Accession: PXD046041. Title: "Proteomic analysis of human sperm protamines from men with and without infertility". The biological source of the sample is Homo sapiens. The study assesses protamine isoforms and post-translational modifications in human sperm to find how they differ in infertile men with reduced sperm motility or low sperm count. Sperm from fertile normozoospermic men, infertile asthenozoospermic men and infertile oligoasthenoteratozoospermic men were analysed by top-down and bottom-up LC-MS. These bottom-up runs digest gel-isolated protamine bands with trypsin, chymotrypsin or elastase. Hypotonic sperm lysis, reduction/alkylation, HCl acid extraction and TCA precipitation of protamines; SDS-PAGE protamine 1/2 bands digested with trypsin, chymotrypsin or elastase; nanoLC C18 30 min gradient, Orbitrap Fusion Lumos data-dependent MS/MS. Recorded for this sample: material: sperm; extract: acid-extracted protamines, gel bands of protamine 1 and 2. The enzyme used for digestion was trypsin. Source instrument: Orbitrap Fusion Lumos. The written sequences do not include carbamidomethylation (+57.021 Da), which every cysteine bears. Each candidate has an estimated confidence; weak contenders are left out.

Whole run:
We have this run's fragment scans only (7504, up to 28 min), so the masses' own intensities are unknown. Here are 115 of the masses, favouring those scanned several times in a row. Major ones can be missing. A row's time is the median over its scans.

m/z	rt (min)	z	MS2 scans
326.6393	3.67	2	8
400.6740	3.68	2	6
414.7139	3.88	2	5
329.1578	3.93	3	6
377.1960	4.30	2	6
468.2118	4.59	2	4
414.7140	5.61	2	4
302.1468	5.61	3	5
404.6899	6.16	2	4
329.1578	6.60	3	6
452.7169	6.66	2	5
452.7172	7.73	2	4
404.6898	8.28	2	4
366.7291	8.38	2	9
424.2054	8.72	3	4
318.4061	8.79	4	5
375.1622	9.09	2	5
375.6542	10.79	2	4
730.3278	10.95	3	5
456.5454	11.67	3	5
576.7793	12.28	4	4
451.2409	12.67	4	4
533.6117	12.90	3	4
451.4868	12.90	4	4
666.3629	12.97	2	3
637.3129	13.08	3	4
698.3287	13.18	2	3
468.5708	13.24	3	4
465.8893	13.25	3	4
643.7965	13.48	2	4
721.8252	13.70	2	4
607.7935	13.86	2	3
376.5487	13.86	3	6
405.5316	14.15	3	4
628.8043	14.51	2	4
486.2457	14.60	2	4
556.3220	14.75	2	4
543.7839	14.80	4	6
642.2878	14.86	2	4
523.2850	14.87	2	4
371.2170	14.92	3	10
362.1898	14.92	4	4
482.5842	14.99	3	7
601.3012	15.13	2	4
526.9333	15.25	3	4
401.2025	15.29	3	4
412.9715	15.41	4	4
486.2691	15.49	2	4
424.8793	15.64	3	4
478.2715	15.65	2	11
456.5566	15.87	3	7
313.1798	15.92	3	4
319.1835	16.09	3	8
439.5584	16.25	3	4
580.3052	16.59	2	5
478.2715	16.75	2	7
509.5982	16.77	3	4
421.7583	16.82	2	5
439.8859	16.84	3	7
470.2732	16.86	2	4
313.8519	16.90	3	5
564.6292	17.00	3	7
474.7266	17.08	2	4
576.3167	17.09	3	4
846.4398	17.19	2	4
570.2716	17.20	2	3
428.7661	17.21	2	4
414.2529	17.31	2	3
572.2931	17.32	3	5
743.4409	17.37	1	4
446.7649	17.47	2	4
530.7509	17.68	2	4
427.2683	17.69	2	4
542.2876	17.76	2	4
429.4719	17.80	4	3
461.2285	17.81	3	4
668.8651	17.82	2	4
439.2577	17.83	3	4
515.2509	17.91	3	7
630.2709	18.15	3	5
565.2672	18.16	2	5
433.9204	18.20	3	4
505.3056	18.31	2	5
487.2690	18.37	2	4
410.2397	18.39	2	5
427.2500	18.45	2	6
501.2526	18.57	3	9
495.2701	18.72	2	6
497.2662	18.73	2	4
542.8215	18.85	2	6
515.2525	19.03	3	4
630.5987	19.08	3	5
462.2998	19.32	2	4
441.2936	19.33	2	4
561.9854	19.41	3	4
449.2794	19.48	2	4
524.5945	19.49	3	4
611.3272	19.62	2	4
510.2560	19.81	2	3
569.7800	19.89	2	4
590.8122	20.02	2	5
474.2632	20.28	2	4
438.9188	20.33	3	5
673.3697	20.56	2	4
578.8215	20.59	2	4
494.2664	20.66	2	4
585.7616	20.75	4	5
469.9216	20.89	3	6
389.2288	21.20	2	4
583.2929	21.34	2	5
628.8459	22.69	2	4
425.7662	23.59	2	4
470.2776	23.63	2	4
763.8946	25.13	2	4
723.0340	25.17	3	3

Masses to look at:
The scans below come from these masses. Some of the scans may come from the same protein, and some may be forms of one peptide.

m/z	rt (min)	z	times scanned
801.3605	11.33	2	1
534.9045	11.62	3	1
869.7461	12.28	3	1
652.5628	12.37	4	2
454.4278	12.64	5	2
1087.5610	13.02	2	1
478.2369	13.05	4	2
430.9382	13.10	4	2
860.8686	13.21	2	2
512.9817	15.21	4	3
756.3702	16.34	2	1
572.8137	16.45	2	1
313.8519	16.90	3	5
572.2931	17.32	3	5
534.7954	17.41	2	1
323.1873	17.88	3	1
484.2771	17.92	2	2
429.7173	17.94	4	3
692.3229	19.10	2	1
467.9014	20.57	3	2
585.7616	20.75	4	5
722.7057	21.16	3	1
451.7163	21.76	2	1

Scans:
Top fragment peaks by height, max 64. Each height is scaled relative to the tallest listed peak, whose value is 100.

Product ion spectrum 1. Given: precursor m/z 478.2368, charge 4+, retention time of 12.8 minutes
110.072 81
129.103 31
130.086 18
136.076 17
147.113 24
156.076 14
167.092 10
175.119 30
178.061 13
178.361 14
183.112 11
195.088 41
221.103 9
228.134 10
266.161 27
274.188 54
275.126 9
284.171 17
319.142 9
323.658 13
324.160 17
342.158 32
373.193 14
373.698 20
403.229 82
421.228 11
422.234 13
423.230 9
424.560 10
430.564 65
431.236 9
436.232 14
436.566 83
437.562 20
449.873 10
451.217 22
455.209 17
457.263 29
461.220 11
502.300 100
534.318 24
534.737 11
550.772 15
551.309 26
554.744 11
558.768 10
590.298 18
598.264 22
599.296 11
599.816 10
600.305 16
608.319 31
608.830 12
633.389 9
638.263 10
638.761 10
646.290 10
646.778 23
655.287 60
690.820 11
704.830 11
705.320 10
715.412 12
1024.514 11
Ion assignments: [(175.119, "y1 +R"), (274.188, "y2 +V"), (403.229, "y3 +E"), (502.300, "y4 +V"), (715.412, "y6 +NV"), (422.234, "y7^2 +Q"), (598.264, "b10^2"), (655.287, "b11^2 +N"), (704.830, "b12^2 +V"), (646.290, "b11-H2O^2"), (646.778, "b11-NH3^2"), (110.072, "H immonium"), (136.076, "Y immonium")]
Proposed peptides:
* N(deam)SHQNKGHYQNVVEVR (40%)
* NSHQN(deam)KGHYQNVVEVR (20%)
* NSHQ(deam)NKGHYQNVVEVR (15%)
* NSHQNKGHYQ(deam)NVVEVR (10%)
The peaks do not settle the modification site.
Protein: Semenogelin-1 (SEMG1, P04279)

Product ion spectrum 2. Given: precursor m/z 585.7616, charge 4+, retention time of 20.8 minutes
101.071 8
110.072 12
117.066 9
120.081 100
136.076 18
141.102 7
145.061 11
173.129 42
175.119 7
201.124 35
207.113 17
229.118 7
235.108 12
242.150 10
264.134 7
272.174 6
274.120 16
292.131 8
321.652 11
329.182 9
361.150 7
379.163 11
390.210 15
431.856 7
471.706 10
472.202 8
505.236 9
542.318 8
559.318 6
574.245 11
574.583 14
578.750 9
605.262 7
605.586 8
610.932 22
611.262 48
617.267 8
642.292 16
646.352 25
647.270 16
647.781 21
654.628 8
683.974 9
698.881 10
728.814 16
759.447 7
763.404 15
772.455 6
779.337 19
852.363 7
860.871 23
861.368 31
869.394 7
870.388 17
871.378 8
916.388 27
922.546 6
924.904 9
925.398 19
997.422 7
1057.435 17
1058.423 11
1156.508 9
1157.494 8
Ion assignments: [(175.119, "y1 +R"), (390.210, "y3 +QS"), (505.236, "y4 +D"), (642.292, "y5 +H"), (321.652, "y5^2"), (871.378, "y7 +ND"), (471.706, "y8^2 +A"), (1057.435, "y9 +D"), (1156.508, "y10 +V"), (578.750, "y10^2"), (647.270, "y11^2 +H"), (431.856, "y11^3"), (728.814, "y12^2 +Y"), (779.337, "y13^2 +T"), (860.871, "y14^2 +Y"), (574.245, "y14^3"), (924.904, "y15^2 +Q"), (654.628, "y16^3 +I"), (145.061, "b2 +GS"), (292.131, "b3 +F"), (379.163, "b4 +S"), (852.363, "y14-NH3^2"), (916.388, "y15-NH3^2"), (274.120, "b3-H2O"), (361.150, "b4-H2O"), (117.066, "a2"), (264.134, "a3"), (173.129, "int. SI-CO"), (201.124, "int. SI"), (207.113, "int. SF-CO"), (235.108, "int. SF"), (242.150, "int. IQ"), (329.182, "int. SIQ"), (101.071, "Q immonium"), (110.072, "H immonium"), (120.081, "F immonium"), (136.076, "Y immonium"), (574.583, "y14^3 iso1"), (861.368, "y14^2 iso1")]
Proposed peptides:
* GSFSIQYTYHVDANDHDQSR (99%)
Protein: Semenogelin-1 (SEMG1, P04279)

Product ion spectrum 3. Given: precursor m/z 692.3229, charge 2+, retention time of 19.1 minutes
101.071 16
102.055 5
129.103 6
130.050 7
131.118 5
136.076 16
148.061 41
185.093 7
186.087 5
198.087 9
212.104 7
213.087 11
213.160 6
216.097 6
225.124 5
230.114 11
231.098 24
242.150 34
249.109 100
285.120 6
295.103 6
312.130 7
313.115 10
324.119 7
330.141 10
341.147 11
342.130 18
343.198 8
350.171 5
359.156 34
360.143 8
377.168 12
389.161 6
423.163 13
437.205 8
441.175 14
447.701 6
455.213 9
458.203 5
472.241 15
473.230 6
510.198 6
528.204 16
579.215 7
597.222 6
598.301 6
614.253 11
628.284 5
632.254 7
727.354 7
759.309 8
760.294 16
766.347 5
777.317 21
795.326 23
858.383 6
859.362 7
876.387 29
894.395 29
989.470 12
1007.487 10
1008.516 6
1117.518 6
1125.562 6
Ion assignments: [(148.061, "y1 +E"), (249.109, "y2 +T"), (377.168, "y3 +Q"), (186.087, "b2 +QG"), (330.141, "b4 +GS"), (458.203, "b5 +Q"), (795.326, "b8 +SSY"), (894.395, "b9 +V"), (1007.487, "b10 +L"), (130.050, "y1-H2O"), (231.098, "y2-H2O"), (359.156, "y3-H2O"), (360.143, "y3-NH3"), (472.241, "y4-H2O"), (473.230, "y4-NH3"), (312.130, "b4-H2O"), (313.115, "b4-NH3"), (441.175, "b5-NH3"), (528.204, "b6-NH3"), (614.253, "b7-H2O"), (777.317, "b8-H2O"), (876.387, "b9-H2O"), (989.470, "b10-H2O"), (1117.518, "b11-H2O"), (101.071, "a1"), (198.087, "int. SQ-H2O"), (212.104, "int. QT-H2O"), (213.160, "int. VL"), (216.097, "int. SQ"), (230.114, "int. QT"), (242.150, "int. LQ"), (343.198, "int. LQT"), (350.171, "int. SYV"), (437.205, "int. SSYV"), (102.055, "E immonium"), (136.076, "Y immonium")]
Proposed peptides:
* QGGSQSSYVLQTE (99%)
Protein: Semenogelin-1 (SEMG1, P04279) (or a close relative)

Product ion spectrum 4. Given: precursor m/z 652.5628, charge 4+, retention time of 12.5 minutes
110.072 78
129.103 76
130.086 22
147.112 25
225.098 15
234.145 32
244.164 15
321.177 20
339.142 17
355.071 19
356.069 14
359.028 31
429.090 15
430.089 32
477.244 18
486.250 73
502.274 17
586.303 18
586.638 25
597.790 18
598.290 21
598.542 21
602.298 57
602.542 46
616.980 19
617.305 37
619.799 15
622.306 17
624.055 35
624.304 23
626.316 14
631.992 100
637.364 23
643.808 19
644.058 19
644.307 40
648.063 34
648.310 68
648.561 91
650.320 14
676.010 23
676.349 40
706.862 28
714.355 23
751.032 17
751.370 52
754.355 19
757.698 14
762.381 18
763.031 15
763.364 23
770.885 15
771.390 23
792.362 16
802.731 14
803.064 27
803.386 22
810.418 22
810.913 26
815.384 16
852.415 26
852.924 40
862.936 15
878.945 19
Ion assignments: [(147.112, "y1 +K"), (234.145, "y2 +S"), (321.177, "y3 +S"), (486.250, "y8^2"), (706.862, "y12^2"), (771.390, "y13^2 +Q(deam)"), (852.924, "y14^2 +Y"), (676.349, "y17^3 +KGH"), (714.355, "y18^3 +N"), (802.731, "y20^3 +HQ"), (602.298, "y20^4"), (624.055, "y21^4 +S"), (339.142, "b3 +NSH"), (754.355, "b13^2"), (763.031, "b19^3"), (129.103, "y1-H2O"), (130.086, "y1-NH3"), (477.244, "y8-H2O^2"), (762.381, "y13-H2O^2"), (225.098, "b4-H2O^2"), (648.063, "p-H2O^4"), (648.310, "p-NH3^4"), (110.072, "H immonium"), (624.304, "y21^4 iso1"), (648.561, "p-NH3^4 iso1"), (763.364, "b19^3 iso1"), (803.064, "y20^3 iso1")]
Proposed peptides:
* NSHQNKGHYQ(deam)NVVEVREEHSSK (45%)
* NSHQN(deam)KGHYQNVVEVREEHSSK (30%)
* NSHQ(deam)NKGHYQNVVEVREEHSSK (15%)
The peaks do not settle the modification site.
Protein: Semenogelin-1 (SEMG1, P04279)

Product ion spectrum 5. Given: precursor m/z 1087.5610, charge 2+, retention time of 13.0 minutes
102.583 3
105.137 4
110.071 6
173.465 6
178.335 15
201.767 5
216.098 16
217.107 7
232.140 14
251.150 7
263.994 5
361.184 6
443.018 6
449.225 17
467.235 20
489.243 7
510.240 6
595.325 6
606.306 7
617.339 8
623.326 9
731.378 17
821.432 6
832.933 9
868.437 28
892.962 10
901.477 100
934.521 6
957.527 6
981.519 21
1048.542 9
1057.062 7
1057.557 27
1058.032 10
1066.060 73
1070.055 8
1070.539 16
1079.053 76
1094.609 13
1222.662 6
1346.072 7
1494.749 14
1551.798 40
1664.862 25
Ion assignments: [(232.140, "y2 +GR"), (361.184, "y3 +E"), (489.243, "y4 +Q"), (617.339, "y5 +K"), (731.378, "y6 +N"), (868.437, "y7 +H"), (981.519, "y8 +L"), (1094.609, "y9 +L"), (1222.662, "y10 +Q"), (1494.749, "y13 +GSQ"), (1551.798, "y14 +G"), (1664.862, "y15 +L"), (832.933, "y15^2"), (901.477, "y16^2 +H"), (510.240, "b4"), (623.326, "b5 +L"), (892.962, "y16-NH3^2"), (606.306, "b5-NH3"), (1079.053, "p-NH3^2"), (216.098, "int. SQ"), (251.150, "int. HL"), (110.071, "H immonium")]
Proposed peptides:
* SQ(deam)RHLGGSQQLLHNKQEGR (90%)
Protein: Semenogelin-1 (SEMG1, P04279)

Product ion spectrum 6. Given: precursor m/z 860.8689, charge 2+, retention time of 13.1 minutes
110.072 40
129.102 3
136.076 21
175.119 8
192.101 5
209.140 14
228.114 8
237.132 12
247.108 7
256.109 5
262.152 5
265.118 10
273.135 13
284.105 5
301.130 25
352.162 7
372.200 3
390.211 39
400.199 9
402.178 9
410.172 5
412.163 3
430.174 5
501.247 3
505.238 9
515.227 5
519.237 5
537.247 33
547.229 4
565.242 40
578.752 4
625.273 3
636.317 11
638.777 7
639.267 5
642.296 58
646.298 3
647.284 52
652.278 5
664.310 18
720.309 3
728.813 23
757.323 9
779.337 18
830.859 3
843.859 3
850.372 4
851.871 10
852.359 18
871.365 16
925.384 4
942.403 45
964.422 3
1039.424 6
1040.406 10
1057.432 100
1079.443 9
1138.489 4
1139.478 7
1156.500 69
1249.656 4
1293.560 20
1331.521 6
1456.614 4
Compared with scan 2, the neutral mass is about 619.29 Da lighter. Recurring here: scan 2's y4, y5, y7, y9, y10, y10^2, y11^2 and y12^2.
Ion assignments: [(175.119, "y1 +R"), (262.152, "y2 +S"), (390.211, "y3 +Q"), (505.238, "y4 +D"), (642.296, "y5 +H"), (757.323, "y6 +D"), (871.365, "y7 +N"), (942.403, "y8 +A"), (1057.432, "y9 +D"), (1156.500, "y10 +V"), (578.752, "y10^2"), (1293.560, "y11 +H"), (647.284, "y11^2"), (1456.614, "y12 +Y"), (728.813, "y12^2"), (265.118, "b2 +YT"), (565.242, "b4 +YH"), (664.310, "b5 +V"), (779.337, "b6 +D"), (850.372, "b7 +A"), (964.422, "b8 +N"), (1079.443, "b9 +D"), (1331.521, "b11 +HD"), (372.200, "y3-H2O"), (625.273, "y5-NH3"), (925.384, "y8-NH3"), (1039.424, "y9-H2O"), (1040.406, "y9-NH3"), (1138.489, "y10-H2O"), (1139.478, "y10-NH3"), (247.108, "b2-H2O"), (410.172, "b3-H2O"), (547.229, "b4-H2O"), (646.298, "b5-H2O"), (537.247, "a4"), (636.317, "a5"), (851.871, "p-H2O^2"), (852.359, "p-NH3^2"), (273.135, "int. YH-CO"), (301.130, "int. YH"), (352.162, "int. HVD"), (400.199, "int. YHV"), (402.178, "int. TYH"), (501.247, "int. TYHV"), (515.227, "int. YHVD"), (110.072, "H immonium"), (136.076, "Y immonium")]
Proposed peptides:
* YTYHVDANDHDQSR (99%)
Protein: Semenogelin-1 (SEMG1, P04279)

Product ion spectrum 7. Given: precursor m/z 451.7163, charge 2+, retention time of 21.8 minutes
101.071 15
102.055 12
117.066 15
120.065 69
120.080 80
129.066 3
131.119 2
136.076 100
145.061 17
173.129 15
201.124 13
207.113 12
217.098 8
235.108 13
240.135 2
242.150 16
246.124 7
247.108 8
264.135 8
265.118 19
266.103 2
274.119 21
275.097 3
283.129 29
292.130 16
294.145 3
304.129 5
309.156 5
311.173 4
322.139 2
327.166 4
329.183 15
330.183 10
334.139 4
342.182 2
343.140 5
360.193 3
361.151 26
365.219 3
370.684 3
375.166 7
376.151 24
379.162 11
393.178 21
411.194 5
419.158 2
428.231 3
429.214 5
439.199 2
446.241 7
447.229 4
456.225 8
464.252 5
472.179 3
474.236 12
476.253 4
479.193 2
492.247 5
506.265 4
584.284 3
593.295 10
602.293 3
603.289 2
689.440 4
Against scan 2, this peptide measures about 1437.60 Da lighter. The peaks in common include that scan's b2, b3 and b4.
Ion assignments: [(120.065, "y1 +T"), (283.129, "y2 +Y"), (145.061, "b2 +GS"), (292.130, "b3 +F"), (379.162, "b4 +S"), (492.247, "b5 +I"), (102.055, "y1-H2O"), (265.118, "y2-H2O"), (393.178, "y3-H2O"), (506.265, "y4-H2O"), (593.295, "y5-H2O"), (274.119, "b3-H2O"), (361.151, "b4-H2O"), (474.236, "b5-H2O"), (602.293, "b6-H2O"), (117.066, "a2"), (264.135, "a3"), (464.252, "a5"), (173.129, "int. SI-CO"), (201.124, "int. SI"), (207.113, "int. SF-CO"), (217.098, "int. SF-H2O"), (235.108, "int. SF"), (242.150, "int. IQ"), (304.129, "int. SFS-H2O"), (311.173, "int. SIQ-H2O"), (322.139, "int. SFS"), (329.183, "int. SIQ"), (476.253, "int. FSIQ"), (101.071, "Q immonium"), (120.080, "F immonium"), (136.076, "Y immonium")]
Proposed peptides:
* GSFSIQYT (99%)
Protein: Semenogelin-1 (SEMG1, P04279)

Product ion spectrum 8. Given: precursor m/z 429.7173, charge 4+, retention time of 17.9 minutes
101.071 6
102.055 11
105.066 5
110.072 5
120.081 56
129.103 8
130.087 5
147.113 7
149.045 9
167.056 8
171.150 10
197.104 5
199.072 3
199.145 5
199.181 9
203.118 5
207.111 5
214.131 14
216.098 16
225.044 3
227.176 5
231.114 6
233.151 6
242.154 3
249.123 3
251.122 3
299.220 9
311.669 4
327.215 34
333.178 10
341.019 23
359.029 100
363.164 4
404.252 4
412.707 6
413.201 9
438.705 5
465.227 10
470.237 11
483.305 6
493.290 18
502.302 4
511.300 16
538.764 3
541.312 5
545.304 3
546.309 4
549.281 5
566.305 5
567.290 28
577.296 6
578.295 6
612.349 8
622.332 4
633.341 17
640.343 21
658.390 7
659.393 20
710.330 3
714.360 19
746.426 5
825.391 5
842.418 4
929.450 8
Ion assignments: [(147.113, "y1 +K"), (333.178, "y3 +GQ(deam)"), (470.237, "y4 +H"), (567.290, "y5 +P"), (714.360, "y6 +F"), (842.418, "y7 +Q"), (929.450, "y8 +S"), (465.227, "y8^2"), (538.764, "y9^2 +F"), (214.131, "b2 +GR"), (327.215, "b3 +L"), (511.300, "b5 +PS"), (640.343, "b6 +E"), (129.103, "y1-H2O"), (130.087, "y1-NH3"), (825.391, "y7-NH3"), (413.201, "y7-NH3^2"), (197.104, "b2-NH3"), (493.290, "b5-H2O"), (622.332, "b6-H2O"), (311.669, "b6-H2O^2"), (299.220, "a3"), (483.305, "a5"), (612.349, "a6"), (216.098, "int. SQ"), (101.071, "Q immonium"), (102.055, "E immonium"), (110.072, "H immonium"), (120.081, "F immonium")]
Proposed peptides:
* GRLPSEFSQFPHGQ(deam)K (95%)
Protein: Semenogelin-1 (SEMG1, P04279)

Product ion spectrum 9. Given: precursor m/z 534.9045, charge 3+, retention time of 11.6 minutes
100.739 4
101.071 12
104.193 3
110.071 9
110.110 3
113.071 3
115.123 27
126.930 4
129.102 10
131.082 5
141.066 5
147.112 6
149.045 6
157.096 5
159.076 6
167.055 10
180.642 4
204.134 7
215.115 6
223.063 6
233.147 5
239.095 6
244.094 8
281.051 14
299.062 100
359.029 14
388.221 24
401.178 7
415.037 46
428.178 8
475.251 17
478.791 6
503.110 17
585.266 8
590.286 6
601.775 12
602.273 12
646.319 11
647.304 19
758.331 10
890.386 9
Ion assignments: [(147.112, "y1 +K"), (204.134, "y2 +G"), (388.221, "y4 +PS"), (475.251, "y5 +S"), (590.286, "y6 +N(deam)"), (647.304, "y7 +G"), (890.386, "y9 +DQ"), (601.775, "y12^2 +PSQ"), (159.076, "b2 +GT"), (401.178, "b4 +QN"), (585.266, "b6 +PS"), (129.102, "y1-H2O"), (758.331, "y8-NH3"), (141.066, "b2-H2O"), (131.082, "a2"), (428.178, "int. PSQD"), (101.071, "Q immonium"), (602.273, "y12^2 iso1")]
Proposed peptides:
* GTQNPSQDQGN(deam)SPSGK (98%)
Protein: Semenogelin-1 (SEMG1, P04279) (or a close relative)

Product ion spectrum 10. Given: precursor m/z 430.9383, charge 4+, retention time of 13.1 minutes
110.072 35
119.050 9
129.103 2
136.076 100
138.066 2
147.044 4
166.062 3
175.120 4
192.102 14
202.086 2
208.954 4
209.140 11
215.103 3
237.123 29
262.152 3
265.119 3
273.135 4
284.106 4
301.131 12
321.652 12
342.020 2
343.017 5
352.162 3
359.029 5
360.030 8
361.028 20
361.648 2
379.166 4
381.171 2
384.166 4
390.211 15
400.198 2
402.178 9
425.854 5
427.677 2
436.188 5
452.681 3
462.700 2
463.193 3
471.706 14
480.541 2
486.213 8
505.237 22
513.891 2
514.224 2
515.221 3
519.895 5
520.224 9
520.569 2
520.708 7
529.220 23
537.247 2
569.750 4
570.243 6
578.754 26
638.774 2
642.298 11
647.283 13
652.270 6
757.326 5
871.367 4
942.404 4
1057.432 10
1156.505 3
The same neutral mass as scan 6, in a different charge state and at about the same time. Recurring here: that scan's y5, y6, y7, y8, y9, y10, y10^2 and y11^2.
Ion assignments: [(175.120, "y1 +R"), (262.152, "y2 +S"), (390.211, "y3 +Q"), (505.237, "y4 +D"), (642.298, "y5 +H"), (321.652, "y5^2"), (757.326, "y6 +D"), (379.166, "y6^2"), (871.367, "y7 +N"), (436.188, "y7^2"), (942.404, "y8 +A"), (471.706, "y8^2"), (1057.432, "y9 +D"), (529.220, "y9^2"), (1156.505, "y10 +V"), (578.754, "y10^2"), (647.283, "y11^2 +H"), (486.213, "y12^3 +Y"), (519.895, "y13^3 +T"), (265.119, "b2 +YT"), (427.677, "y7-NH3^2"), (462.700, "y8-H2O^2"), (463.193, "y8-NH3^2"), (520.708, "y9-NH3^2"), (569.750, "y10-H2O^2"), (570.243, "y10-NH3^2"), (638.774, "y11-NH3^2"), (381.171, "b6-H2O^2"), (237.123, "a2"), (215.103, "int. VD"), (273.135, "int. YH-CO"), (301.131, "int. YH"), (352.162, "int. HVD"), (384.166, "int. TYH-H2O"), (400.198, "int. YHV"), (402.178, "int. TYH"), (110.072, "H immonium"), (136.076, "Y immonium")]
Proposed peptides:
* YTYHVDANDHDQSR (99%)
Protein: Semenogelin-1 (SEMG1, P04279)

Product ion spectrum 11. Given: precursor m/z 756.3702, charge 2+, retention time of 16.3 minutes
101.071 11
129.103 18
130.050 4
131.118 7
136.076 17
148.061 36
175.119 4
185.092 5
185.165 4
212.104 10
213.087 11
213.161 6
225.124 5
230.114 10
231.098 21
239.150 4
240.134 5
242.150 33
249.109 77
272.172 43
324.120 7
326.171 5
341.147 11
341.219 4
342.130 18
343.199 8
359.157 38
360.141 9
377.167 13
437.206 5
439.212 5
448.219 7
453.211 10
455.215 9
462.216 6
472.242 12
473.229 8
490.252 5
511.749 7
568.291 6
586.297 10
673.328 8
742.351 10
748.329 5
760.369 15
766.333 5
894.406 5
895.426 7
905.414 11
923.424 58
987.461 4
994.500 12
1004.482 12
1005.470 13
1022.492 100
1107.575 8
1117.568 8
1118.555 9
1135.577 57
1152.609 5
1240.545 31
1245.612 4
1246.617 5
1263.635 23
Compared with scan 3, the neutral mass is about 128.09 Da heavier. Shared peaks include that scan's y1, y2 and y3. Moved by the same mass: that scan's b5 to 586.297 (b6 here), b8 to 923.424 (b9 here), b9 to 1022.492 (b10 here), b10 to 1135.577 (b11 here).
Ion assignments: [(148.061, "y1 +E"), (249.109, "y2 +T"), (377.167, "y3 +Q"), (490.252, "y4 +L"), (586.297, "b6"), (673.328, "b7 +S"), (923.424, "b9 +SY"), (462.216, "b9^2"), (1022.492, "b10 +V"), (511.749, "b10^2"), (1135.577, "b11 +L"), (568.291, "b11^2"), (1263.635, "b12 +Q"), (130.050, "y1-H2O"), (231.098, "y2-H2O"), (359.157, "y3-H2O"), (360.141, "y3-NH3"), (472.242, "y4-H2O"), (473.229, "y4-NH3"), (239.150, "b2-H2O"), (240.134, "b2-NH3"), (742.351, "b8-H2O"), (905.414, "b9-H2O"), (453.211, "b9-H2O^2"), (1004.482, "b10-H2O"), (1005.470, "b10-NH3"), (1117.568, "b11-H2O"), (1118.555, "b11-NH3"), (1246.617, "b12-NH3"), (895.426, "a9"), (994.500, "a10"), (1107.575, "a11"), (185.165, "int. VL-CO"), (212.104, "int. QT-H2O"), (213.161, "int. VL"), (230.114, "int. QT"), (242.150, "int. LQ"), (341.219, "int. VLQ"), (343.199, "int. LQT"), (437.206, "int. SSYV"), (101.071, "Q immonium"), (136.076, "Y immonium")]
Proposed peptides:
* KQGGSQSSYVLQTE (99%)
Protein: Semenogelin-1 (SEMG1, P04279)

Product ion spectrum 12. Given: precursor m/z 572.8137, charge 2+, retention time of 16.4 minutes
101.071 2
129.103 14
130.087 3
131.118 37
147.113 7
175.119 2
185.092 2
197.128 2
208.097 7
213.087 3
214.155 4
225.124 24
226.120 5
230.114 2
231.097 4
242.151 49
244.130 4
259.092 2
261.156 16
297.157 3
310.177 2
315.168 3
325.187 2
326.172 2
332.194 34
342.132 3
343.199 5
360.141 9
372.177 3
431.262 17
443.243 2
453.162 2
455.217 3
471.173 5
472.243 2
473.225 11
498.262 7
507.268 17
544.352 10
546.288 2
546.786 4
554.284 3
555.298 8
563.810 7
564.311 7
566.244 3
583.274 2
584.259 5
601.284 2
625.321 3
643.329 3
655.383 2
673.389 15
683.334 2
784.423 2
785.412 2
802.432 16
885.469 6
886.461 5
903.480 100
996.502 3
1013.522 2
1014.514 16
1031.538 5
Ion assignments: [(147.113, "y1 +K"), (261.156, "y2 +N"), (332.194, "y3 +A"), (431.262, "y4 +V"), (544.352, "y5 +L"), (673.389, "y6 +E"), (802.432, "y7 +E"), (903.480, "y8 +T"), (1031.538, "y9 +Q"), (242.151, "b2 +LQ"), (343.199, "b3 +T"), (472.243, "b4 +E"), (601.284, "b5 +E"), (129.103, "y1-H2O"), (130.087, "y1-NH3"), (244.130, "y2-NH3"), (315.168, "y3-NH3"), (655.383, "y6-H2O"), (784.423, "y7-H2O"), (785.412, "y7-NH3"), (885.469, "y8-H2O"), (886.461, "y8-NH3"), (443.243, "y8-H2O^2"), (1013.522, "y9-H2O"), (1014.514, "y9-NH3"), (507.268, "y9-H2O^2"), (225.124, "b2-NH3"), (325.187, "b3-H2O"), (326.172, "b3-NH3"), (455.217, "b4-NH3"), (583.274, "b5-H2O"), (584.259, "b5-NH3"), (214.155, "a2"), (563.810, "p-H2O^2"), (213.087, "int. TE-H2O"), (230.114, "int. QT"), (231.097, "int. TE"), (259.092, "int. EE"), (342.132, "int. TEE-H2O"), (360.141, "int. TEE"), (372.177, "int. EEL"), (473.225, "int. TEEL"), (101.071, "Q immonium"), (564.311, "p-H2O^2 iso1")]
Proposed peptides:
* LQTEELVANK (99%)
Protein: Semenogelin-1 (SEMG1, P04279)

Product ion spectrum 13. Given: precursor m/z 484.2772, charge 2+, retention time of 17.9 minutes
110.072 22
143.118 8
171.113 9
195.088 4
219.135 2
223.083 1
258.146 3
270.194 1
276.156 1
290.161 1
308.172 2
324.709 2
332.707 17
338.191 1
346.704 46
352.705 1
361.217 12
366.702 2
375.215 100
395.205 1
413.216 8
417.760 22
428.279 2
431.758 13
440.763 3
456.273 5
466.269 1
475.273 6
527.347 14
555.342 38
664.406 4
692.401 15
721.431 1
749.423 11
Ion assignments: [(219.135, "y2 +LS"), (276.156, "y3 +G"), (413.216, "y4 +H"), (270.194, "b2 +RL"), (456.273, "b3 +W"), (555.342, "b4 +V"), (692.401, "b5 +H"), (346.704, "b5^2"), (749.423, "b6 +G"), (375.215, "b6^2"), (431.758, "b7^2 +L"), (258.146, "y3-H2O"), (395.205, "y4-H2O"), (338.191, "b5-NH3^2"), (366.702, "b6-NH3^2"), (428.279, "a3"), (527.347, "a4"), (664.406, "a5"), (721.431, "a6"), (475.273, "p-H2O^2"), (143.118, "int. GL-CO"), (171.113, "int. GL"), (195.088, "int. HG"), (308.172, "int. HGL"), (110.072, "H immonium")]
Proposed peptides:
* RLWVHGLS (99%)
Protein: Semenogelin-1 (SEMG1, P04279) (or a close relative)

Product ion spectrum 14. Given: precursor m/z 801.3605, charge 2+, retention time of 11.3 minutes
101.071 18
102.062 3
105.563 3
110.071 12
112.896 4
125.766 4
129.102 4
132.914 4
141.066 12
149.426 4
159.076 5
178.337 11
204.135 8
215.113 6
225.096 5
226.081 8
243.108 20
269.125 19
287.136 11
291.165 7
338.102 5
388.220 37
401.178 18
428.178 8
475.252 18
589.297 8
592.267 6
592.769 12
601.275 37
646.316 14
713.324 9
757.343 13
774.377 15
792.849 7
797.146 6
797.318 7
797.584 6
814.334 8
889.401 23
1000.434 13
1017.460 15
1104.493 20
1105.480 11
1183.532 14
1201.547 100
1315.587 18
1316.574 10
Relative to scan 9, this peptide measures about 0.99 Da lighter. Recurring here: that scan's b2, b4, y2, y4 and y5. Shifted by that mass, divided by the ion's charge: that scan's y6 to 589.297, y7 to 646.316, y9 to 889.401, y12^2 to 601.275.
Ion assignments: [(204.135, "y2 +GK"), (291.165, "y3 +S"), (388.220, "y4 +P"), (475.252, "y5 +S"), (589.297, "y6 +N"), (646.316, "y7 +G"), (774.377, "y8 +Q"), (889.401, "y9 +D"), (1017.460, "y10 +Q"), (1104.493, "y11 +S"), (1201.547, "y12 +P"), (601.275, "y12^2"), (1315.587, "y13 +N"), (159.076, "b2 +GT"), (287.136, "b3 +Q"), (401.178, "b4 +N"), (713.324, "b7 +PSQ"), (129.102, "y1-H2O"), (757.343, "y8-NH3"), (1000.434, "y10-NH3"), (1183.532, "y12-H2O"), (592.267, "y12-H2O^2"), (592.769, "y12-NH3^2"), (141.066, "b2-H2O"), (269.125, "b3-H2O"), (792.849, "p-NH3^2"), (215.113, "int. QN-CO"), (243.108, "int. QN"), (428.178, "int. PSQD"), (101.071, "Q immonium")]
Proposed peptides:
* GTQNPSQDQGNSPSGK (99%)
Protein: Semenogelin-1 (SEMG1, P04279) (or a close relative)

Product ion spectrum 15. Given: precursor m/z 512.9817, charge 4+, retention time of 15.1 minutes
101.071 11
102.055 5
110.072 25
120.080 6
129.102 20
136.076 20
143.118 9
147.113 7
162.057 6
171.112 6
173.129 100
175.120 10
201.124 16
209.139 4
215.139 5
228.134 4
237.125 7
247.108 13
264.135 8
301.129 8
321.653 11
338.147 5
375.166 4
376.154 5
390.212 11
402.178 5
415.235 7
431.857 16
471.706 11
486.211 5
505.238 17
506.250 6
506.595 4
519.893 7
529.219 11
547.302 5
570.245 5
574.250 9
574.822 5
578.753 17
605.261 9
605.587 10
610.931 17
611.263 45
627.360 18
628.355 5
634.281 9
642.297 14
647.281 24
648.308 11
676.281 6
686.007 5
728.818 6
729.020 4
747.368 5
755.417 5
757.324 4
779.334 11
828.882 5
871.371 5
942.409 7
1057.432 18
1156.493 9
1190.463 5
Against scan 2, this peptide measures about 291.12 Da lighter. Shared peaks include scan 2's y9, y10, y10^2, y11^2, y11^3, y12^2, y13^2 and y14^3.
Ion assignments: [(175.120, "y1 +R"), (390.212, "y3 +QS"), (505.238, "y4 +D"), (642.297, "y5 +H"), (321.653, "y5^2"), (757.324, "y6 +D"), (871.371, "y7 +N"), (942.409, "y8 +A"), (471.706, "y8^2"), (1057.432, "y9 +D"), (529.219, "y9^2"), (1156.493, "y10 +V"), (578.753, "y10^2"), (647.281, "y11^2 +H"), (431.857, "y11^3"), (728.818, "y12^2 +Y"), (486.211, "y12^3"), (779.334, "y13^2 +T"), (519.893, "y13^3"), (574.250, "y14^3 +Y"), (201.124, "b2 +SI"), (570.245, "y10-NH3^2"), (173.129, "a2"), (301.129, "int. YH"), (402.178, "int. TYH"), (101.071, "Q immonium"), (110.072, "H immonium"), (136.076, "Y immonium")]
Proposed peptides:
* SIQYTYHVDANDHDQSR (99%)
Protein: Semenogelin-1 (SEMG1, P04279)

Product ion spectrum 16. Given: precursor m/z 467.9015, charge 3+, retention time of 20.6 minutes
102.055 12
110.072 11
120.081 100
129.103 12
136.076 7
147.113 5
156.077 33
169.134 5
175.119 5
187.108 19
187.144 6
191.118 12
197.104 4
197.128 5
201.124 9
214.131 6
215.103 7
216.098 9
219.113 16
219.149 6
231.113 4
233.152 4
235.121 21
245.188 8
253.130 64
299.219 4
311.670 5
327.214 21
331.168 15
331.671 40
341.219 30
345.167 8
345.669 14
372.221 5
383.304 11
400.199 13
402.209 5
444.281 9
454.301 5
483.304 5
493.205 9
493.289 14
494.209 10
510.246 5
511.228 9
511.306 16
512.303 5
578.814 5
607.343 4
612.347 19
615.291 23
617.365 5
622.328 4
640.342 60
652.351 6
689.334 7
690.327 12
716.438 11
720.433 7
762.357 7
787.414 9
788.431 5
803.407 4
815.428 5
Relative to scan 8, the neutral mass is about 314.16 Da lighter. The peaks in common include that scan's b2, b3 and b6. Shifted by that mass: scan 8's y4 to 156.077 (y1 here), y5 to 253.130 (y2 here), y6 to 400.199 (y3 here), y8 to 615.291 (y5 here).
Ion assignments: [(156.077, "y1 +H"), (253.130, "y2 +P"), (400.199, "y3 +F"), (615.291, "y5 +SQ"), (762.357, "y6 +F"), (214.131, "b2 +GR"), (327.214, "b3 +L"), (640.342, "b6 +PSE"), (787.414, "b7 +F"), (235.121, "y2-H2O"), (510.246, "y4-H2O"), (511.228, "y4-NH3"), (197.104, "b2-NH3"), (493.289, "b5-H2O"), (622.328, "b6-H2O"), (311.670, "b6-H2O^2"), (299.219, "a3"), (612.347, "a6"), (216.098, "int. SQ"), (102.055, "E immonium"), (110.072, "H immonium"), (120.081, "F immonium")]
Proposed peptides:
* GRLPSEFSQFPH (99%)
Protein: Semenogelin-1 (SEMG1, P04279)

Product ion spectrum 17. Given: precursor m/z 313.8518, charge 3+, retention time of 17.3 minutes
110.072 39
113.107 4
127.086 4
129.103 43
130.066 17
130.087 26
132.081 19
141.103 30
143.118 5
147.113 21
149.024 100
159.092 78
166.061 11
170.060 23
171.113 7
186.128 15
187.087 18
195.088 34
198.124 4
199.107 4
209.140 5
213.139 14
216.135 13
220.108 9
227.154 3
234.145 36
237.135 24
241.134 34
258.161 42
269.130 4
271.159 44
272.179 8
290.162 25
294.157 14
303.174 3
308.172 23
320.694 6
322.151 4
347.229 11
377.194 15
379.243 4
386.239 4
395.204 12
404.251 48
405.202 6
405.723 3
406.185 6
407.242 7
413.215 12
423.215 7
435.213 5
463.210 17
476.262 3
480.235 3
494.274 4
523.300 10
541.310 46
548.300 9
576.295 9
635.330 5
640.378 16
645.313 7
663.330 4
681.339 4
Ion assignments: [(147.113, "y1 +K"), (234.145, "y2 +S"), (347.229, "y3 +L"), (404.251, "y4 +G"), (541.310, "y5 +H"), (271.159, "y5^2"), (640.378, "y6 +V"), (320.694, "y6^2"), (129.103, "y1-H2O"), (130.087, "y1-NH3"), (216.135, "y2-H2O"), (386.239, "y4-H2O"), (523.300, "y5-H2O"), (272.179, "a2"), (294.157, "int. VHG"), (308.172, "int. HGL"), (395.204, "int. HGLS"), (407.242, "int. VHGL"), (423.215, "int. WVH"), (480.235, "int. WVHG"), (110.072, "H immonium"), (159.092, "W immonium")]
Proposed peptides:
* LWVHGLSK (99%)
Protein: Semenogelin-1 (SEMG1, P04279) (or a close relative)

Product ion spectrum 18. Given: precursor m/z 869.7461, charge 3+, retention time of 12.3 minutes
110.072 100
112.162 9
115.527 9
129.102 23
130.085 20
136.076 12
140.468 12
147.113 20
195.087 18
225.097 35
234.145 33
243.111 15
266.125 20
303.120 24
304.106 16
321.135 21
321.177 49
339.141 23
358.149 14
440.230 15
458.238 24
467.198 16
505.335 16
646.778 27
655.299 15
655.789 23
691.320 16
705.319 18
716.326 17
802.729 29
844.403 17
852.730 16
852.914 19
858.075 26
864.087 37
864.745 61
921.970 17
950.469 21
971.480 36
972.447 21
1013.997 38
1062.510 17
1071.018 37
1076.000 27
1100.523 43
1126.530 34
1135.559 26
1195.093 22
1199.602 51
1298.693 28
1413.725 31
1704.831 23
Ion assignments: [(147.113, "y1 +K"), (234.145, "y2 +S"), (321.177, "y3 +S"), (458.238, "y4 +H"), (716.326, "y6 +EE"), (971.480, "y8 +VR"), (1100.523, "y9 +E"), (1199.602, "y10 +V"), (1298.693, "y11 +V"), (1704.831, "y14 +YQ(deam)N"), (852.914, "y14^2"), (1013.997, "y17^2 +KGH"), (1071.018, "y18^2 +N"), (802.729, "y20^3 +HQ"), (339.141, "b3 +NSH"), (467.198, "b4 +Q"), (655.299, "b11^2"), (129.102, "y1-H2O"), (130.085, "y1-NH3"), (440.230, "y4-H2O"), (844.403, "y14-NH3^2"), (1062.510, "y18-NH3^2"), (1126.530, "y19-NH3^2"), (321.135, "b3-H2O"), (225.097, "b4-H2O^2"), (691.320, "b6-H2O"), (646.778, "b11-NH3^2"), (864.087, "p-NH3^3"), (195.087, "int. GH"), (243.111, "int. QN"), (266.125, "int. HQ"), (358.149, "int. GHY"), (110.072, "H immonium"), (136.076, "Y immonium")]
Proposed peptides:
* NSHQNKGHYQ(deam)NVVEVREEHSSK (55%)
* NSHQNKGHYQN(deam)VVEVREEHSSK (40%)
The peaks do not settle the modification site.
Protein: Semenogelin-1 (SEMG1, P04279)

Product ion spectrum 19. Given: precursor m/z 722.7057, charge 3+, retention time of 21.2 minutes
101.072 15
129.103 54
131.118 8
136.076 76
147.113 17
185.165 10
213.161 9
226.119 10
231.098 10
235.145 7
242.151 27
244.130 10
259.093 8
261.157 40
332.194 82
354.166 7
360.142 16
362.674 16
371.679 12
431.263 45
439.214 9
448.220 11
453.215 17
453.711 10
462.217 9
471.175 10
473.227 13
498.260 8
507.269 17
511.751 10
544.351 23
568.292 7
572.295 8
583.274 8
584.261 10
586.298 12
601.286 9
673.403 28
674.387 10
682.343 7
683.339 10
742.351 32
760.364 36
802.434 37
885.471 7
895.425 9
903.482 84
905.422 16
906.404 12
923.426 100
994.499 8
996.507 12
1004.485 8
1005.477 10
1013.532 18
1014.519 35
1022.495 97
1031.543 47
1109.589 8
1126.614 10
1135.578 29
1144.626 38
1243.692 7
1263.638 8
Compared with scan 11, the neutral mass is about 654.37 Da heavier. Recurring here: scan 11's b6, b9, b9^2, b10, b10^2, b11, b11^2 and b12. Moved by the same mass: that scan's y1 to 802.434 (y7 here), y2 to 903.482 (y8 here), y3 to 1031.543 (y9 here), y4 to 1144.626 (y10 here).
Ion assignments: [(147.113, "y1 +K"), (261.157, "y2 +N"), (332.194, "y3 +A"), (431.263, "y4 +V"), (544.351, "y5 +L"), (802.434, "y7 +EE"), (903.482, "y8 +T"), (1031.543, "y9 +Q"), (1144.626, "y10 +L"), (1243.692, "y11 +V"), (586.298, "b6"), (760.364, "b8 +SS"), (923.426, "b9 +Y"), (462.217, "b9^2"), (1022.495, "b10 +V"), (511.751, "b10^2"), (1135.578, "b11 +L"), (568.292, "b11^2"), (1263.638, "b12 +Q"), (129.103, "y1-H2O"), (244.130, "y2-NH3"), (885.471, "y8-H2O"), (1013.532, "y9-H2O"), (1014.519, "y9-NH3"), (507.269, "y9-H2O^2"), (1126.614, "y10-H2O"), (742.351, "b8-H2O"), (371.679, "b8-H2O^2"), (905.422, "b9-H2O"), (906.404, "b9-NH3"), (453.215, "b9-H2O^2"), (1004.485, "b10-H2O"), (1005.477, "b10-NH3"), (895.425, "a9"), (994.499, "a10"), (185.165, "int. VL-CO"), (213.161, "int. VL"), (231.098, "int. TE"), (242.151, "int. LQ"), (259.093, "int. EE"), (360.142, "int. TEE"), (473.227, "int. TEEL"), (101.072, "Q immonium"), (136.076, "Y immonium")]
Proposed peptides:
* KQGGSQSSYVLQTEELVANK (99%)
Protein: Semenogelin-1 (SEMG1, P04279)

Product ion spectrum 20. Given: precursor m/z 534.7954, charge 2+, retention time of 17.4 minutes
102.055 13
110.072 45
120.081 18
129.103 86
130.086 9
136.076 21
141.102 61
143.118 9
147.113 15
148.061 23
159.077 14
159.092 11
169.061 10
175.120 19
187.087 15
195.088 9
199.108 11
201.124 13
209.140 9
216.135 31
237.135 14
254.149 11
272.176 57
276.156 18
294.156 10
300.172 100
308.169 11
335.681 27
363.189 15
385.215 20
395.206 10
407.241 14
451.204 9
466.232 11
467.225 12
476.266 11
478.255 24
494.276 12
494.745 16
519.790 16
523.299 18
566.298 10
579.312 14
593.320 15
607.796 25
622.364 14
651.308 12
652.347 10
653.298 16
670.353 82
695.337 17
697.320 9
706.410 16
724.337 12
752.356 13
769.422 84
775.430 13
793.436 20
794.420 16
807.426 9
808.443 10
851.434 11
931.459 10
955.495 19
Compared with scan 17, this peptide measures about 129.04 Da heavier. Moved by the same mass, divided by the ion's charge: scan 17's y1 to 276.156 (y2 here), y2 to 363.189 (y3 here), y5 to 670.353 (y6 here), y5^2 to 335.681 (y6^2 here), y6 to 769.422 (y7 here).
Ion assignments: [(148.061, "y1 +E"), (276.156, "y2 +K"), (363.189, "y3 +S"), (670.353, "y6 +HGL"), (335.681, "y6^2"), (769.422, "y7 +V"), (385.215, "y7^2"), (955.495, "y8 +W"), (478.255, "y8^2"), (300.172, "b2 +LW"), (593.320, "b5 +VHG"), (706.410, "b6 +L"), (793.436, "b7 +S"), (652.347, "y6-H2O"), (775.430, "b7-H2O"), (272.176, "a2"), (195.088, "int. HG"), (201.124, "int. LS"), (209.140, "int. VH-CO"), (216.135, "int. SK"), (237.135, "int. VH"), (294.156, "int. VHG"), (395.206, "int. HGLS"), (407.241, "int. VHGL"), (102.055, "E immonium"), (110.072, "H immonium"), (159.092, "W immonium")]
Proposed peptides:
* LWVHGLSKE (99%)
Protein: Semenogelin-1 (SEMG1, P04279) (or a close relative)

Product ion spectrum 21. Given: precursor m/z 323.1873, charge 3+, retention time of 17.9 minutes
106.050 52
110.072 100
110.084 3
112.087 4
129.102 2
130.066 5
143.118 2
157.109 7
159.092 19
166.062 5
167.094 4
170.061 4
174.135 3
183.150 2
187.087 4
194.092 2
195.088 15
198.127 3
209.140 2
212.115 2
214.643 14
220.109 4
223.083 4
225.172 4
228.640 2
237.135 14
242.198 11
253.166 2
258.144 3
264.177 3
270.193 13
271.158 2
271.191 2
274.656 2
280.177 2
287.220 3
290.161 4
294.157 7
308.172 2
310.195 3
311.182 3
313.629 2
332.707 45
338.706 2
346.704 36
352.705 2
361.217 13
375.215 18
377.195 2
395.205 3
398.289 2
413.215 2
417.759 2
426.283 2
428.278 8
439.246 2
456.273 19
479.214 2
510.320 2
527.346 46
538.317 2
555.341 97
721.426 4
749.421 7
The same neutral mass as scan 13, at another charge and at about the same time. Shared peaks include that scan's b2, b3, b4, b5^2, b6, b6^2 and y4.
Ion assignments: [(106.050, "y1 +S"), (413.215, "y4 +HGL"), (270.193, "b2 +RL"), (456.273, "b3 +W"), (228.640, "b3^2"), (555.341, "b4 +V"), (346.704, "b5^2 +H"), (749.421, "b6 +G"), (375.215, "b6^2"), (258.144, "y3-H2O"), (395.205, "y4-H2O"), (253.166, "b2-NH3"), (439.246, "b3-NH3"), (538.317, "b4-NH3"), (242.198, "a2"), (428.278, "a3"), (527.346, "a4"), (721.426, "a6"), (167.094, "int. HG-CO"), (195.088, "int. HG"), (209.140, "int. VH-CO"), (237.135, "int. VH"), (294.157, "int. VHG"), (308.172, "int. HGL"), (110.072, "H immonium"), (112.087, "R-NH3 immonium"), (159.092, "W immonium")]
Proposed peptides:
* RLWVHGLS (99%)
Protein: Semenogelin-1 (SEMG1, P04279) (or a close relative)

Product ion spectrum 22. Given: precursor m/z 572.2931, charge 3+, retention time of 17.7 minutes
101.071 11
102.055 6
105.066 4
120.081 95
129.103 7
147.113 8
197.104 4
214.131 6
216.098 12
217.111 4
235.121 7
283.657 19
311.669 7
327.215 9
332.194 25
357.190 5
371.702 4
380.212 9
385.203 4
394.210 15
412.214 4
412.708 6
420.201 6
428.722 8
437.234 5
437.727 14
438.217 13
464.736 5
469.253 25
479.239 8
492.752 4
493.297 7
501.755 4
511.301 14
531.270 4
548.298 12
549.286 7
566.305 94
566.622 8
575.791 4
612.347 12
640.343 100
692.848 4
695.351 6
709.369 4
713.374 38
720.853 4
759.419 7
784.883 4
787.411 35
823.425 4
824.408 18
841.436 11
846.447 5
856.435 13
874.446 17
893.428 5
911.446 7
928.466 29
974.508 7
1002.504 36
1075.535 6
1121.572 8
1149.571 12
Against scan 8, the neutral mass is about 0.98 Da lighter. The peaks in common include that scan's b2, b3, b5, b6 and y1. Moved by the same mass: scan 8's y3 to 332.194, y4 to 469.253, y5 to 566.305, y6 to 713.374, y7 to 841.436.
Ion assignments: [(147.113, "y1 +K"), (332.194, "y3 +GQ"), (469.253, "y4 +H"), (566.305, "y5 +P"), (283.657, "y5^2"), (713.374, "y6 +F"), (357.190, "y6^2"), (841.436, "y7 +Q"), (928.466, "y8 +S"), (464.736, "y8^2"), (1075.535, "y9 +F"), (214.131, "b2 +GR"), (327.215, "b3 +L"), (511.301, "b5 +PS"), (640.343, "b6 +E"), (787.411, "b7 +F"), (394.210, "b7^2"), (874.446, "b8 +S"), (437.727, "b8^2"), (1002.504, "b9 +Q"), (501.755, "b9^2"), (1149.571, "b10 +F"), (720.853, "b13^2 +PHG"), (784.883, "b14^2 +Q"), (129.103, "y1-H2O"), (824.408, "y7-NH3"), (412.708, "y7-NH3^2"), (911.446, "y8-NH3"), (197.104, "b2-NH3"), (311.669, "b6-H2O^2"), (385.203, "b7-H2O^2"), (856.435, "b8-H2O"), (428.722, "b8-H2O^2"), (492.752, "b9-H2O^2"), (612.347, "a6"), (759.419, "a7"), (846.447, "a8"), (974.508, "a9"), (1121.572, "a10"), (566.622, "p-NH3^3"), (216.098, "int. SQ"), (235.121, "int. PH"), (420.201, "int. PHGQ"), (101.071, "Q immonium"), (102.055, "E immonium"), (120.081, "F immonium")]
Proposed peptides:
* GRLPSEFSQFPHGQK (99%)
Protein: Semenogelin-1 (SEMG1, P04279)

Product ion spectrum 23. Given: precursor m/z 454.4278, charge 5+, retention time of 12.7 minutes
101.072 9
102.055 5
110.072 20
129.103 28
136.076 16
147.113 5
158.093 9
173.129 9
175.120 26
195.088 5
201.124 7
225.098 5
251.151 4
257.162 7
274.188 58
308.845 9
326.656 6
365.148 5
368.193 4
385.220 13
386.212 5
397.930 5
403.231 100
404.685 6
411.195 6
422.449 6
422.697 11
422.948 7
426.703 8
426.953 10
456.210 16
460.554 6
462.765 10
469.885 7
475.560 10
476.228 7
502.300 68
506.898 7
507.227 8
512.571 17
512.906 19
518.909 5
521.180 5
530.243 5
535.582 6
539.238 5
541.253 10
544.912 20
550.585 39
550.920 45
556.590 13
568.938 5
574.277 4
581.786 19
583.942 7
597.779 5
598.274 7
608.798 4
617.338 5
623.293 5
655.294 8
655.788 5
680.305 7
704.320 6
Ion assignments: [(175.120, "y1 +R"), (274.188, "y2 +V"), (403.231, "y3 +E"), (502.300, "y4 +V"), (556.590, "b14^3"), (158.093, "y1-NH3"), (257.162, "y2-NH3"), (385.220, "y3-H2O"), (456.210, "b4-H2O"), (680.305, "b6-H2O"), (404.685, "b7-H2O^2"), (704.320, "b12-H2O^2"), (102.055, "a1"), (195.088, "int. GH"), (225.098, "int. SH"), (101.072, "Q immonium"), (110.072, "H immonium"), (136.076, "Y immonium")]
Proposed peptides:
* ETKN(deam)SHQNKGHYQNVVEVR (50%)
* ETKNSHQN(deam)KGHYQNVVEVR (10%)
* ETKNSHQNKGHYQ(deam)NVVEVR (5%)
* ETKNSHQ(deam)NKGHYQNVVEVR (5%)
* other (30%)
The peaks do not settle the modification site.
Protein: Semenogelin-1 (SEMG1, P04279), if the peptide is right

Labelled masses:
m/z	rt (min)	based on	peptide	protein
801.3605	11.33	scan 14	GTQNPSQDQGNSPSGK	SEMG1 (or a close relative)
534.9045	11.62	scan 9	GTQNPSQDQGN(deam)SPSGK	SEMG1 (or a close relative)
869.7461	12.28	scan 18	NSHQNKGHYQ(deam)NVVEVREEHSSK (site uncertain)	SEMG1
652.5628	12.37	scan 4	NSHQNKGHYQ(deam)NVVEVREEHSSK (site uncertain)	SEMG1
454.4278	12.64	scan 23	ETKN(deam)SHQNKGHYQNVVEVR (uncertain)	SEMG1, if the peptide is right
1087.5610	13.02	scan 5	SQ(deam)RHLGGSQQLLHNKQEGR	SEMG1
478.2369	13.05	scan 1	N(deam)SHQNKGHYQNVVEVR (site uncertain)	SEMG1
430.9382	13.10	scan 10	YTYHVDANDHDQSR	SEMG1
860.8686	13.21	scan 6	YTYHVDANDHDQSR	SEMG1
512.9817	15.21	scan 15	SIQYTYHVDANDHDQSR	SEMG1
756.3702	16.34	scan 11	KQGGSQSSYVLQTE	SEMG1
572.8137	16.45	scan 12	LQTEELVANK	SEMG1
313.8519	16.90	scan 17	LWVHGLSK	SEMG1 (or a close relative)
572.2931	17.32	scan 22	GRLPSEFSQFPHGQK	SEMG1
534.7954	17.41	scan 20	LWVHGLSKE	SEMG1 (or a close relative)
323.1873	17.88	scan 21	RLWVHGLS	SEMG1 (or a close relative)
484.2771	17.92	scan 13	RLWVHGLS	SEMG1 (or a close relative)
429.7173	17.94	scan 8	GRLPSEFSQFPHGQ(deam)K	SEMG1
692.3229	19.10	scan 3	QGGSQSSYVLQTE	SEMG1 (or a close relative)
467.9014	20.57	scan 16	GRLPSEFSQFPH	SEMG1
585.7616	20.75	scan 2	GSFSIQYTYHVDANDHDQSR	SEMG1
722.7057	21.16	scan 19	KQGGSQSSYVLQTEELVANK	SEMG1
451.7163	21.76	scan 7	GSFSIQYT	SEMG1

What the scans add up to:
- Scans 1, 2, 3, 4, 5, 6, 7, 8, 9, 10, 11, 12, 13, 14, 15, 16, 17, 18, 19, 20, 21 and 22: 17 peptides of Semenogelin-1 (SEMG1, P04279). These scans cover residues 30-44, 61-80, 96-114, 138-153, 165-174, 186-205 and 212-233 of its 462 residues. 5 of the peptides could also come from a close relative. Scan 23 may belong here too.